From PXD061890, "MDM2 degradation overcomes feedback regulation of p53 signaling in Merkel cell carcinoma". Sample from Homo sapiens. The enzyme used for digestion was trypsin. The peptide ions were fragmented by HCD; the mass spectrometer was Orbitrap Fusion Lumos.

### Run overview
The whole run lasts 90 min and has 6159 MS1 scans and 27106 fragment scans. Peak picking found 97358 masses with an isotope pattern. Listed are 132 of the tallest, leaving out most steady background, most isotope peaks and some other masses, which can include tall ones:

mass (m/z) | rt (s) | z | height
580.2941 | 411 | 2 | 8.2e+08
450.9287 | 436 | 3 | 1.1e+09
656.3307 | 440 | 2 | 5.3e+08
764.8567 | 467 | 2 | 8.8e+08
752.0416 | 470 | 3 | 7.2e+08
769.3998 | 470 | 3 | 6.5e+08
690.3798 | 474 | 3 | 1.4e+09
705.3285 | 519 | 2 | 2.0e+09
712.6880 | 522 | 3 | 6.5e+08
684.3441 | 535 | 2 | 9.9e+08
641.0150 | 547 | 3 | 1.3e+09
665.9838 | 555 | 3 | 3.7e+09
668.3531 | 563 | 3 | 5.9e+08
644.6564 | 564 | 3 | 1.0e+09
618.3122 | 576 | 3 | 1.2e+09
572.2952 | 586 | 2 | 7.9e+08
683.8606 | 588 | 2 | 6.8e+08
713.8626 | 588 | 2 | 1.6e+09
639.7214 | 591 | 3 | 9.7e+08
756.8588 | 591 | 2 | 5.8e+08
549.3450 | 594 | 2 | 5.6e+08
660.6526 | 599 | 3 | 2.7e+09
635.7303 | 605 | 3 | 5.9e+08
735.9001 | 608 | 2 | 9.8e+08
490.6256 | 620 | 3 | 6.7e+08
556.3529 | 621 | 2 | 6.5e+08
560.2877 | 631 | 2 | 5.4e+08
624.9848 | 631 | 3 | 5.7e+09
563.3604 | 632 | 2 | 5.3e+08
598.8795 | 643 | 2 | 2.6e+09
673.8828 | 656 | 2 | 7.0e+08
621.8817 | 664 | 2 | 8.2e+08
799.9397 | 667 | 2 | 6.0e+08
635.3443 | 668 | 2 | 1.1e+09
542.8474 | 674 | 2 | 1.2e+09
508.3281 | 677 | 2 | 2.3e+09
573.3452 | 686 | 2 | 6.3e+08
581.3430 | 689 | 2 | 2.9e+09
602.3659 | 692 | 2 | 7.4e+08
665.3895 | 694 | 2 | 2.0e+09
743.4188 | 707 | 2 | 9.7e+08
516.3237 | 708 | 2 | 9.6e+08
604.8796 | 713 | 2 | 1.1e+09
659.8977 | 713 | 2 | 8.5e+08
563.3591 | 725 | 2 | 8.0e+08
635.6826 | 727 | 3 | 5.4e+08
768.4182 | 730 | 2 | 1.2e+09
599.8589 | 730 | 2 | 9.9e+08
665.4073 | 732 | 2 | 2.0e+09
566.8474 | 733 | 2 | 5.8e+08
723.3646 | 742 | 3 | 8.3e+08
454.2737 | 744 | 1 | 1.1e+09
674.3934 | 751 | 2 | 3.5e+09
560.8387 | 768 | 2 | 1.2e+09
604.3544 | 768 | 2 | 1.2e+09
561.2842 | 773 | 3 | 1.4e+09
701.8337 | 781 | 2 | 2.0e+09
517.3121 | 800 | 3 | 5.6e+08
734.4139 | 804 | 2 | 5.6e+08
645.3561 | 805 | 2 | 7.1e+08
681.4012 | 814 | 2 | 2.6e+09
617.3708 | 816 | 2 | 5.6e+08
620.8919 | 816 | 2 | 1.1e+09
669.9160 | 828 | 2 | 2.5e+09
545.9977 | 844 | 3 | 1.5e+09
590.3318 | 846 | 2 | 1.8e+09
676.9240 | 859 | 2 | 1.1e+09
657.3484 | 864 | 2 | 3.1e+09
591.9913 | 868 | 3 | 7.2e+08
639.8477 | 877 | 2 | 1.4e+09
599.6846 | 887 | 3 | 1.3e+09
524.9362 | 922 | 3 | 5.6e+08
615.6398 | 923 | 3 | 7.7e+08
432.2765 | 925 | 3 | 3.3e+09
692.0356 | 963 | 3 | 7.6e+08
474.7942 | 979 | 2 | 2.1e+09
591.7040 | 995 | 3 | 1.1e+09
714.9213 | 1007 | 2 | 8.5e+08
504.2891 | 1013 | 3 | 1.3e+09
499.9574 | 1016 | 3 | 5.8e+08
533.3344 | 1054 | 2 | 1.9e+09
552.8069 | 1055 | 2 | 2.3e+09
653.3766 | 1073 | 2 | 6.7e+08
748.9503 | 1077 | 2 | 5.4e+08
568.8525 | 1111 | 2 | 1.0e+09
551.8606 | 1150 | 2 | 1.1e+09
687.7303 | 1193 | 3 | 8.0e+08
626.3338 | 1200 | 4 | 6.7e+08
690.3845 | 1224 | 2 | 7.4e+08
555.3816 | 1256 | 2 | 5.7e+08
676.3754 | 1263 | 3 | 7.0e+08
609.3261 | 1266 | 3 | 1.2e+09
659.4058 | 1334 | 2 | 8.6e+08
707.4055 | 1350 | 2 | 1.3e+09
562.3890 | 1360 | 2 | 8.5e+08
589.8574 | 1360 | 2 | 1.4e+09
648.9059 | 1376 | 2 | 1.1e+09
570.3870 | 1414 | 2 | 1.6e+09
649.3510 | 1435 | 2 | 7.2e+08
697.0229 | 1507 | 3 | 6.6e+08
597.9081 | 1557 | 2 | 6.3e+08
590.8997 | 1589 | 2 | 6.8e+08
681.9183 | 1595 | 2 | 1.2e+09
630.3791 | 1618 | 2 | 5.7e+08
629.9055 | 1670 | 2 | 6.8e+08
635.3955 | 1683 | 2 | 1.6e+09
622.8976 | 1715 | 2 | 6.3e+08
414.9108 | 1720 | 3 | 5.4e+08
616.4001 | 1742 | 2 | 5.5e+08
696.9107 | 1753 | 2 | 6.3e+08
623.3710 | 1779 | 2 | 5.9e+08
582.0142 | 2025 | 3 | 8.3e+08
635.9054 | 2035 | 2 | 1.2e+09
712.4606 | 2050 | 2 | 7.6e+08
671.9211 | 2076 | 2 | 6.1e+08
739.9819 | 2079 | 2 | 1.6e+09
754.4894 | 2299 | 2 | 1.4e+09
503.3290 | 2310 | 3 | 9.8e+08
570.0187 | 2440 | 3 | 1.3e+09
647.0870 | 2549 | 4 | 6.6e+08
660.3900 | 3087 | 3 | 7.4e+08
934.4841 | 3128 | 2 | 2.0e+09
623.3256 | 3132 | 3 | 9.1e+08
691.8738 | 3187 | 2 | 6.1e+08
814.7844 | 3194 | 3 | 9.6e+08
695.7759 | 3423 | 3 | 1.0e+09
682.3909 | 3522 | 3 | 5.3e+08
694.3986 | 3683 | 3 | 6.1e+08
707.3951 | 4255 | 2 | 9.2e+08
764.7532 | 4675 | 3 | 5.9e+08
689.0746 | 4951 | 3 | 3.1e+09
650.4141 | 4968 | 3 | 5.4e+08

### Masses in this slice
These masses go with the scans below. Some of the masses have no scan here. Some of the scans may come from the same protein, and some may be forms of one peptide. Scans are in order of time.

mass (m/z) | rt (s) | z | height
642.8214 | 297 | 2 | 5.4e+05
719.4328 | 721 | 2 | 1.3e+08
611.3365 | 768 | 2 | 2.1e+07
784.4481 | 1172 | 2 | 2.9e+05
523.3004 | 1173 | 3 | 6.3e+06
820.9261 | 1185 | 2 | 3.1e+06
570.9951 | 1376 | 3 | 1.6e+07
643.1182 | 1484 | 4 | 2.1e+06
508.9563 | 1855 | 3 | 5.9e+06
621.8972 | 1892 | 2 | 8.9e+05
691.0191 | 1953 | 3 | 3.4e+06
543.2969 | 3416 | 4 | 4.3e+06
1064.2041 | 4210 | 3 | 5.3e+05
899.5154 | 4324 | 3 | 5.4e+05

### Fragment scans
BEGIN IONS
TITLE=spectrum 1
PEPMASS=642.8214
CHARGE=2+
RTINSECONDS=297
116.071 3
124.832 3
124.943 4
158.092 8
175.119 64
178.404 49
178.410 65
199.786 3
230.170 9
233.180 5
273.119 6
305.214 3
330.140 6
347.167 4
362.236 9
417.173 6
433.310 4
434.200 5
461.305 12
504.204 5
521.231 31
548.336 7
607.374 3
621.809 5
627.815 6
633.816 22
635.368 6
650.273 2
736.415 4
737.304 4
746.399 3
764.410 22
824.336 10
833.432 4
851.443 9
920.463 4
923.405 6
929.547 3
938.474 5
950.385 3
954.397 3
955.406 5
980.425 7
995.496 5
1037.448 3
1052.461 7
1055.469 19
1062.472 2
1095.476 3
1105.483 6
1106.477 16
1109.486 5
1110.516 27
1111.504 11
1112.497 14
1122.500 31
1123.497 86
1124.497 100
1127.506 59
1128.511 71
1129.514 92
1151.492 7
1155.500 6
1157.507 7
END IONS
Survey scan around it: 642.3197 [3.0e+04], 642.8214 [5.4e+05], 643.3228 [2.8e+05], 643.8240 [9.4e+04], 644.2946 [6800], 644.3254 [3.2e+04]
Best candidate: [TMTpro]-GVSSESSGDR
Confidence in the match: confident
Protein: Splicing factor 3B subunit 2 (SF3B2, Q13435)
Ions assigned: 158.092: y1-17, 175.119: y1, 273.119: y2-17, 305.214: intact tag, 330.140: y3-17, 347.167: y3, 362.236: b1, 417.173: y4-17, 433.310: a2, 434.200: y4, 461.305: b2, 504.204: y5-17, 521.231: y5, 548.336: b3, 607.374: a4, 633.816: parent-18(2+), 635.368: b4, 650.273: y6, 736.415: a5, 737.304: y7, 746.399: b5-18, 764.410: b5, 824.336: y8, 833.432: b6-18, 851.443: b6, 920.463: b7-18, 923.405: y9, 938.474: b7, 995.496: b8, 1110.516: b9

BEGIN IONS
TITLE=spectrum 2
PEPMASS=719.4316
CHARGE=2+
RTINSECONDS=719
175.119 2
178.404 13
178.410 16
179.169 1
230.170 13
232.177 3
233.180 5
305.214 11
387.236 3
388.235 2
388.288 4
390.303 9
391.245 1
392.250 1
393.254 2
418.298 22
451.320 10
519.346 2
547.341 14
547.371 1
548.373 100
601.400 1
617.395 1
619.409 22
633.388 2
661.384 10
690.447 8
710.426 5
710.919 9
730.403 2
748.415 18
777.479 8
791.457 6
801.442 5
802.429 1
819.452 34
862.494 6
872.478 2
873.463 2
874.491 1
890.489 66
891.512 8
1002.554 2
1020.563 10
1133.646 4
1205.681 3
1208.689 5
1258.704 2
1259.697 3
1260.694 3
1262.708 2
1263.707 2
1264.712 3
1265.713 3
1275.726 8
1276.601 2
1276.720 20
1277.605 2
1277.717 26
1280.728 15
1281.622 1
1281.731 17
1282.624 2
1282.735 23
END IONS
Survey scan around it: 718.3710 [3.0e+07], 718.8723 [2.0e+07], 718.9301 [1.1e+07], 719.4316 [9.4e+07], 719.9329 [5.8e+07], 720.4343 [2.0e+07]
Best candidate: [TMTpro]-LENSAAPK[TMTpro]
Confidence in the match: confident
Protein: Splicing factor 3B subunit 2 (SF3B2, Q13435)
Ions assigned: 305.214: intact tag, 390.303: a1, 418.298: b1, 451.320: y1, 519.346: a2, 547.341: b2, 548.373: y2, 601.400: y3-18, 619.409: y3, 633.388: a3, 661.384: b3, 690.447: y4, 710.426: parent-18(2+), 710.919: parent-17(2+), 730.403: b4-18, 748.415: b4, 777.479: y5, 791.457: a5, 801.442: b5-18, 802.429: b5-17, 819.452: b5, 862.494: a6, 872.478: b6-18, 873.463: b6-17, 874.491: y6-17, 890.489: b6, 1002.554: y7-18, 1020.563: y7

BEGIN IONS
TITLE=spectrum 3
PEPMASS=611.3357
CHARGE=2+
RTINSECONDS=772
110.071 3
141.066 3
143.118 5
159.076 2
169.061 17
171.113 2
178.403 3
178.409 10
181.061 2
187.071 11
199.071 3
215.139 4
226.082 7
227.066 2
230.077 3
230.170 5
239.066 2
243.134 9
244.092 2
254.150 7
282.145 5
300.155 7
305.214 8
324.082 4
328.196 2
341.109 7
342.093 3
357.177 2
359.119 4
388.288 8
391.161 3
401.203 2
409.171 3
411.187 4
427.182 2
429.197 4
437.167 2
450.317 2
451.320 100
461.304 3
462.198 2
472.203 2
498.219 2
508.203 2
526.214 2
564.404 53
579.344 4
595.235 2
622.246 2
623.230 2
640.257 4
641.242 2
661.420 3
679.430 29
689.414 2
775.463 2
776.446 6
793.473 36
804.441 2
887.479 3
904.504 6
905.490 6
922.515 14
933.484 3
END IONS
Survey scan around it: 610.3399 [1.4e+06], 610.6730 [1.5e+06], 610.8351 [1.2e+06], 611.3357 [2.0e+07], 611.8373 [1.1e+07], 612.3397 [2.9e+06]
Best candidate: EGLENDLK[TMTpro]
Confidence in the match: confident
Protein: Programmed cell death 6-interacting protein (PDCD6IP, Q8WUM4)
Ions assigned: 143.118: int. GL-28, 159.076: a2, 169.061: b2-18, 171.113: int. GL, 187.071: b2, 215.139: int. LE-28, 226.082: int. EN-18, 230.077: int. ND, 243.134: int. LE, 244.092: int. EN, 282.145: b3-18, 300.155: b3, 305.214: intact tag, 341.109: int. END-18, 357.177: int. LEN, 359.119: int. END, 401.203: a4, 411.187: b4-18, 429.197: b4, 451.320: y1, 472.203: int. LEND, 526.214: b5-17, 564.404: y2, 640.257: b6-18, 641.242: b6-17, 661.420: y3-18, 679.430: y3, 775.463: y4-18, 776.446: y4-17, 793.473: y4, 904.504: y5-18, 905.490: y5-17, 922.515: y5

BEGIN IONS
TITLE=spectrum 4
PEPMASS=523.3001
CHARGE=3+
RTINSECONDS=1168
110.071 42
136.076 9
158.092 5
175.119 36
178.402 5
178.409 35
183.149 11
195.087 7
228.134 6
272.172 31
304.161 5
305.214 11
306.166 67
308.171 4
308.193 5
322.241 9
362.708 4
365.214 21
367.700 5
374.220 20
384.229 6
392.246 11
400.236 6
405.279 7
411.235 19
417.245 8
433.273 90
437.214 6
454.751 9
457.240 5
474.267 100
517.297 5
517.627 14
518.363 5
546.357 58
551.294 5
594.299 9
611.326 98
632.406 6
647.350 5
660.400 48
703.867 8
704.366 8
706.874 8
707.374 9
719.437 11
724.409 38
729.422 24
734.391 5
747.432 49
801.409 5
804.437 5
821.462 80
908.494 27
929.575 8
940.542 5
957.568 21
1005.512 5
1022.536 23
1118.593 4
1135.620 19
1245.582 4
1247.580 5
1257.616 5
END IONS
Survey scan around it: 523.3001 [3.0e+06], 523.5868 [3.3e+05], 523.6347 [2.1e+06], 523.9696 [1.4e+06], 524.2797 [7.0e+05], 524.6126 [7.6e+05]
Best candidate: [TMTpro]-QLNSPLHGLER
Confidence in the match: confident
Protein: tRNA wybutosine-synthesizing protein 4 (LCMT2, O60294)
Ions assigned: 110.071: H immonium, 158.092: y1-17, 175.119: y1, 195.087: int. HG, 228.134: int. LN, 304.161: y2, 305.214: intact tag, 306.166: y5(2+), 308.171: int. LHG, 362.708: y6(2+), 405.279: a1, 411.235: y7(2+), 417.245: y3, 433.273: b1, 437.214: int. HGLE, 454.751: y8(2+), 457.240: y4-17, 474.267: y4, 517.297: parent-18(3+), 517.627: parent-17(3+), 518.363: a2, 546.357: b2, 594.299: y5-17, 611.326: y5, 632.406: a3, 647.350: int. PLHGLE, 660.400: b3, 719.437: a4, 724.409: y6, 729.422: b4-18, 747.432: b4, 804.437: y7-17, 821.462: y7, 908.494: y8, 929.575: a6, 940.542: b6-17, 957.568: b6, 1005.512: y9-17, 1022.536: y9, 1118.593: y10-17, 1135.620: y10

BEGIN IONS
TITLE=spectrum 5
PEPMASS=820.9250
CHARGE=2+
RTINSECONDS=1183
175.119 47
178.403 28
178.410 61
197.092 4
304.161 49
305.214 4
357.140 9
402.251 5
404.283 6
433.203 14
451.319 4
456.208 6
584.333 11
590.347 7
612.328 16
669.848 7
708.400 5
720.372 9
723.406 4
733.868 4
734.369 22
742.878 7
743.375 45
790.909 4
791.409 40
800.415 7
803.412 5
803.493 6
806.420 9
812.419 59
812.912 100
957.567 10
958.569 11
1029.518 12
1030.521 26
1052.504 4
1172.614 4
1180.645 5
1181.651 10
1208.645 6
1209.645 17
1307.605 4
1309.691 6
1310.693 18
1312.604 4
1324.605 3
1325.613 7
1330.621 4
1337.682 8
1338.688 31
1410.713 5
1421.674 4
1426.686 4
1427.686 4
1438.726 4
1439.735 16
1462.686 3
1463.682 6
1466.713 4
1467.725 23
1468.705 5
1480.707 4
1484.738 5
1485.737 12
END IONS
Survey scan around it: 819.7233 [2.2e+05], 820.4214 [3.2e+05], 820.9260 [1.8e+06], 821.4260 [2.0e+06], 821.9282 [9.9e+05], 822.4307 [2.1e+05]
Best candidate: [TMTpro]-VGEPVALSEEER plus a sodium ion in place of a proton (+21.982 Da), site not determined
Confidence in the match: possible
Protein: Splicing factor 3B subunit 2 (SF3B2, Q13435), if the peptide is right
Ions assigned: 175.119: y1, 304.161: y2, 305.214: intact tag, 404.283: b1, 433.203: y3, 584.333: a3, 612.328: b3, 1029.518: y9, 1180.645: a9, 1208.645: b9, 1309.691: a10, 1337.682: b10

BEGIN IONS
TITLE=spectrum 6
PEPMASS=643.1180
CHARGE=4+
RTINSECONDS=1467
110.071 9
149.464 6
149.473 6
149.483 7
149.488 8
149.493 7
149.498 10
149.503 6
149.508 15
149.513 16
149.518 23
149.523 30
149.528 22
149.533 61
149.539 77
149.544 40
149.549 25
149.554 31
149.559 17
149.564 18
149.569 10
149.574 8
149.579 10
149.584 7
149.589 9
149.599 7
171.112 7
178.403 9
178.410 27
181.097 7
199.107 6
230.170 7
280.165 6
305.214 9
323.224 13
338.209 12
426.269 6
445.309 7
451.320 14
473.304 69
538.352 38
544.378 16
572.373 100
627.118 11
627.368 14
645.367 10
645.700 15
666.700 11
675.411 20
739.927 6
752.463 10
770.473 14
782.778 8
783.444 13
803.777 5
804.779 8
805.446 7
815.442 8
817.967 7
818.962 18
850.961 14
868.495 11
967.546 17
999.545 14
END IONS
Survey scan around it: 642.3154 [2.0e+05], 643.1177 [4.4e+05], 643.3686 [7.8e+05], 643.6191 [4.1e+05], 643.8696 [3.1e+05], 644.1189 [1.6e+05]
Best candidate: [TMTpro]-QEILK[TMTpro]EMEHLGDSK[TMTpro]
Confidence in the match: unlikely
Protein: Zinc finger and SCAN domain-containing protein 31 (ZSCAN31, Q96LW9), if the peptide is right
Ions assigned: 110.071: H immonium, 305.214: intact tag, 451.320: y1, 538.352: y2, 675.411: b3, 770.473: b4-18, 805.446: b8(2+)

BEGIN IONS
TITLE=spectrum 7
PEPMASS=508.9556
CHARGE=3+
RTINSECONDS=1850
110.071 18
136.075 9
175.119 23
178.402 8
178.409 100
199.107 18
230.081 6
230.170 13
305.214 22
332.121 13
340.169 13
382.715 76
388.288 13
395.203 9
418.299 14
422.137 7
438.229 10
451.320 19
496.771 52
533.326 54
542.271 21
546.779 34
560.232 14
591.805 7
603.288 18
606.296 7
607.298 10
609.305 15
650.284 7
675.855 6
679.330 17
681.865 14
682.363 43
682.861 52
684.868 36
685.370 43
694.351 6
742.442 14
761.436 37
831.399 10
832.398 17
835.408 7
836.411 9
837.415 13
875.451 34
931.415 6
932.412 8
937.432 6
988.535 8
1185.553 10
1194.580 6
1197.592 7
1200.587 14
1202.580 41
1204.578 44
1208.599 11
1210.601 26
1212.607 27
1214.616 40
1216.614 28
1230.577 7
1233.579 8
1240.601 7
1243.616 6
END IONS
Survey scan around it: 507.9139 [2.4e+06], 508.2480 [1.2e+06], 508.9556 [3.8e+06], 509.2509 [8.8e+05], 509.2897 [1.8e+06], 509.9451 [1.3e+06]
Best candidate: [TMTpro]-IDIDYQK[TMTpro] and a sodium ion in place of a proton (+21.982 Da), position not fixed by the fragments
Confidence in the match: unlikely
Protein: Splicing factor 3B subunit 2 (SF3B2, Q13435), if the peptide is right
Ions assigned: 136.075: Y immonium, 305.214: intact tag, 418.299: b1, 451.320: y1, 496.771: y5(2+), 533.326: b2, 742.442: y3

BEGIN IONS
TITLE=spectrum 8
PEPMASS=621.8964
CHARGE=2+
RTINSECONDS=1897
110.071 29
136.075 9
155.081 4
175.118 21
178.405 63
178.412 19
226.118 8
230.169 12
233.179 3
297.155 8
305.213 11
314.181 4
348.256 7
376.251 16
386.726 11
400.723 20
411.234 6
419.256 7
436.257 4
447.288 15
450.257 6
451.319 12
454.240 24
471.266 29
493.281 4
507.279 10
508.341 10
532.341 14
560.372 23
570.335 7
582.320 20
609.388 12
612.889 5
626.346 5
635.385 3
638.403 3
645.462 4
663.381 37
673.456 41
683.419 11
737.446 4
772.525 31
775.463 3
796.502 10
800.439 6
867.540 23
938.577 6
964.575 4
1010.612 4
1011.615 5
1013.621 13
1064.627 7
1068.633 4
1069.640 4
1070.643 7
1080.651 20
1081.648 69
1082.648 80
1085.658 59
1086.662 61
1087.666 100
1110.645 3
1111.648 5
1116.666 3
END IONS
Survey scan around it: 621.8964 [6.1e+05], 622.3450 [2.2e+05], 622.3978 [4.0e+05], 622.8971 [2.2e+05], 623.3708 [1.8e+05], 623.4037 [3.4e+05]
Best candidate: [TMTpro]-AALLVPGAAR
Confidence in the match: confident
Protein: tRNA wybutosine-synthesizing protein 4 (LCMT2, O60294)
Ions assigned: 175.118: y1, 226.118: int. PGA, 297.155: int. PGAA, 305.213: intact tag, 348.256: a1, 376.251: b1, 447.288: b2, 454.240: y5-17, 471.266: y5, 560.372: b3, 570.335: y6, 612.889: parent-18(2+), 645.462: a4, 673.456: b4, 683.419: y7, 772.525: b5, 796.502: y8, 867.540: y9

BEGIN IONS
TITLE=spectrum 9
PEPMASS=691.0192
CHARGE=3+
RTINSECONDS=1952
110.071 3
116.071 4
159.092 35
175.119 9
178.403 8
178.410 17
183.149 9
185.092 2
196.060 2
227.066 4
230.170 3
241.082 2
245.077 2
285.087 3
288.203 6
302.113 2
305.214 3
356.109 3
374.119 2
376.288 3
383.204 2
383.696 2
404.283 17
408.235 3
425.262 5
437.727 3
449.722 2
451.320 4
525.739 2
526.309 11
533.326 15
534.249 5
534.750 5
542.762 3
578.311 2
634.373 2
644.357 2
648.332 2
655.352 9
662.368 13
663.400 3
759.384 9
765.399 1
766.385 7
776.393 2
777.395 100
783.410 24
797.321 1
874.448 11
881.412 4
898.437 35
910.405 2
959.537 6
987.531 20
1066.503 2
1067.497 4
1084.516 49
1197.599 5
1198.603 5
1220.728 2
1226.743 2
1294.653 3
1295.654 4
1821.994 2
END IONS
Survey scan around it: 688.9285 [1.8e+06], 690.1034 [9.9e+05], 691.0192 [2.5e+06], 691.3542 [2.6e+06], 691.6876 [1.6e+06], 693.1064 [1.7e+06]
Best candidate: [TMTpro]-VEEDPIWDQETHLR
Confidence in the match: confident
Protein: Zinc finger and SCAN domain-containing protein 31 (ZSCAN31, Q96LW9)
Ions assigned: 110.071: H immonium, 159.092: W immonium, 175.119: y1, 227.066: int. ED-18, 245.077: int. ED, 288.203: y2, 302.113: int. WD, 305.214: intact tag, 356.109: int. EED-18, 374.119: int. EED, 376.288: a1, 383.204: y6-18(2+), 383.696: y6-17(2+), 404.283: b1, 408.235: y3-17, 425.262: y3, 449.722: y7(2+), 526.309: y4, 533.326: b2, 534.249: y8-17(2+), 534.750: y8-17(2+)+i, 542.762: y8(2+), 634.373: a3, 644.357: b3-18, 655.352: y5, 662.368: b3, 759.384: b4-18, 765.399: y6-18, 766.385: y6-17, 777.395: b4, 783.410: y6, 874.448: b5, 881.412: y7-17, 898.437: y7, 959.537: a6, 987.531: b6, 1066.503: y8-18, 1067.497: y8-17, 1084.516: y8, 1197.599: y9, 1198.603: y9+i, 1294.653: y10, 1295.654: y10+i

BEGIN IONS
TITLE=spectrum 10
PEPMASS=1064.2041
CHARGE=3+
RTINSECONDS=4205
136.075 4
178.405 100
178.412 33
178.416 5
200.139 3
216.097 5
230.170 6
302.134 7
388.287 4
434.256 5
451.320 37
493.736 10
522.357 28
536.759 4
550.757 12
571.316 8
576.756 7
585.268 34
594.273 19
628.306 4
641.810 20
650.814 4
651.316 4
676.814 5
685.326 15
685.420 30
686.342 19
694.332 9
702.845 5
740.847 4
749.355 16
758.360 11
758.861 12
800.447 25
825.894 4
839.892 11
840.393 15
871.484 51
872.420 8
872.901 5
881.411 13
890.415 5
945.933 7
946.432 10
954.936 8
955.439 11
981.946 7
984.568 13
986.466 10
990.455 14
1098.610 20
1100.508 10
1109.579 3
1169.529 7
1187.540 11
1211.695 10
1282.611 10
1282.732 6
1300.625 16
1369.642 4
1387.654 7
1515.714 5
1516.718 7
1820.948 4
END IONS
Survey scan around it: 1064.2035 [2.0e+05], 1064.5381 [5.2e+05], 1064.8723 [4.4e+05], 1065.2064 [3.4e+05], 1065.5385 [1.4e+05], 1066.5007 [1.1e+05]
Best candidate: [TMTpro]-EHDWNNSISQYTEALNIADYAK[TMTpro]
Confidence in the match: confident
Protein: Zinc finger CCCH domain-containing protein 7A (ZC3H7A, Q8IWR0)
Ions assigned: 136.075: Y immonium, 216.097: int. SQ, 302.134: int. TEA, 434.256: b1, 451.320: y1, 493.736: b5(2+), 522.357: y2, 550.757: b6(2+), 571.316: b2, 585.268: b7-18(2+), 594.273: b7(2+), 641.810: b8-18(2+), 650.814: b8(2+), 651.316: b8(2+)+i, 685.326: b9-18(2+), 685.420: y3, 686.342: b3, 694.332: b9(2+), 749.355: b10-18(2+), 758.360: b10(2+), 758.861: b10(2+)+i, 800.447: y4, 839.892: b11(2+), 840.393: b11(2+)+i, 871.484: y5, 872.420: b4, 881.411: b12-18(2+), 890.415: b12(2+), 945.933: b13-18(2+), 946.432: b13-17(2+), 954.936: b13(2+), 955.439: b13(2+)+i, 981.946: b14-17(2+), 984.568: y6, 986.466: b5, 990.455: b14(2+), 1098.610: y7, 1100.508: b6, 1169.529: b7-18, 1187.540: b7, 1211.695: y8, 1282.611: b8-18, 1282.732: y9, 1300.625: b8, 1369.642: b9-18, 1387.654: b9, 1515.714: b10, 1516.718: b10+i

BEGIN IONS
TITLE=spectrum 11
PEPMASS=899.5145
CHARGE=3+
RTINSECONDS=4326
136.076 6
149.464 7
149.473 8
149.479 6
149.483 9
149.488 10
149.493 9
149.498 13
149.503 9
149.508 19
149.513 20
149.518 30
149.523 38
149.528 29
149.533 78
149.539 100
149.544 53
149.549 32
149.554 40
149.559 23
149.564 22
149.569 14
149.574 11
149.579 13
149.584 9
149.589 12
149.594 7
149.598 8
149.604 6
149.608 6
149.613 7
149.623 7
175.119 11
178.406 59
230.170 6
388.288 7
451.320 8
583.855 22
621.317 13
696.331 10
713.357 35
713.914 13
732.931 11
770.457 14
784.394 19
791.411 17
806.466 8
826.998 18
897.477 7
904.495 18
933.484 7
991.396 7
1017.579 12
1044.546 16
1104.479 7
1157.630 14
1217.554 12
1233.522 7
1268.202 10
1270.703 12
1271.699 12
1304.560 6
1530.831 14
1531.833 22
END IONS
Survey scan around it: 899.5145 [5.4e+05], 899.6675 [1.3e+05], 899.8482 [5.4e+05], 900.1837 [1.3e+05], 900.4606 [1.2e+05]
Best candidate: [TMTpro]-NSDLK[TMTpro]PYIIFIAPPSQER
Confidence in the match: confident
Protein: Protein PALS1 (PALS1, Q8N3R9)
Ions assigned: 136.076: Y immonium, 175.119: y1, 583.855: b5(2+), 621.317: b3, 696.331: y6-17, 713.357: y6, 713.914: b7(2+), 770.457: b8(2+), 784.394: y7, 826.998: b9(2+), 897.477: y8, 1044.546: y9, 1157.630: y10, 1530.831: y13, 1531.833: y13+i
Further peaks fit a co-eluting peptide: [TMTpro]-ELDEIIM[Oxidation]QTAEIENEDEAER, 3+, precursor 899.76. Ions: 791.411: b4, 904.495: b5, 991.396: y8, 1017.579: b6, 1104.479: y9, 1233.522: y10, 1304.560: y11

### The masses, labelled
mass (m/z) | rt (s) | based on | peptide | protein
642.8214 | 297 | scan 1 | [TMTpro]-GVSSESSGDR | SF3B2
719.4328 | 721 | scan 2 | [TMTpro]-LENSAAPK[TMTpro] | SF3B2
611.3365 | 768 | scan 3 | EGLENDLK[TMTpro] | PDCD6IP
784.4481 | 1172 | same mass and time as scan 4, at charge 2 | [TMTpro]-QLNSPLHGLER | LCMT2
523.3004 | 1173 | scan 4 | [TMTpro]-QLNSPLHGLER | LCMT2
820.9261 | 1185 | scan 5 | [TMTpro]-VGEPVALSEEER with a sodium ion in place of a proton (+21.982 Da) (unlocalised) (only a guess) | SF3B2, if the peptide is right
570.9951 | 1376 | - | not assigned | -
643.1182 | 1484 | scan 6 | [TMTpro]-QEILK[TMTpro]EMEHLGDSK[TMTpro] (only a guess) | ZSCAN31, if the peptide is right
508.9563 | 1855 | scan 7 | [TMTpro]-IDIDYQK[TMTpro] with a sodium ion in place of a proton (+21.982 Da) (unlocalised) (only a guess) | SF3B2, if the peptide is right
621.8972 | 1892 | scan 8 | [TMTpro]-AALLVPGAAR | LCMT2
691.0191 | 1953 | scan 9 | [TMTpro]-VEEDPIWDQETHLR | ZSCAN31
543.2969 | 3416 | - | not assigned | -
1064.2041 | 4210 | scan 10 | [TMTpro]-EHDWNNSISQYTEALNIADYAK[TMTpro] | ZC3H7A
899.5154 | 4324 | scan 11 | [TMTpro]-NSDLK[TMTpro]PYIIFIAPPSQER | PALS1

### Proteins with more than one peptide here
- Scans 1 and 2: 2 peptides of Splicing factor 3B subunit 2 (SF3B2, Q13435). These scans cover residues 341-350 and 413-420 of its 895 residues. Scans 5 and 7 may belong here too.
- Scans 4 and 8: 2 peptides of tRNA wybutosine-synthesizing protein 4 (LCMT2, O60294). These scans cover residues 38-47 and 237-247 of its 686 residues.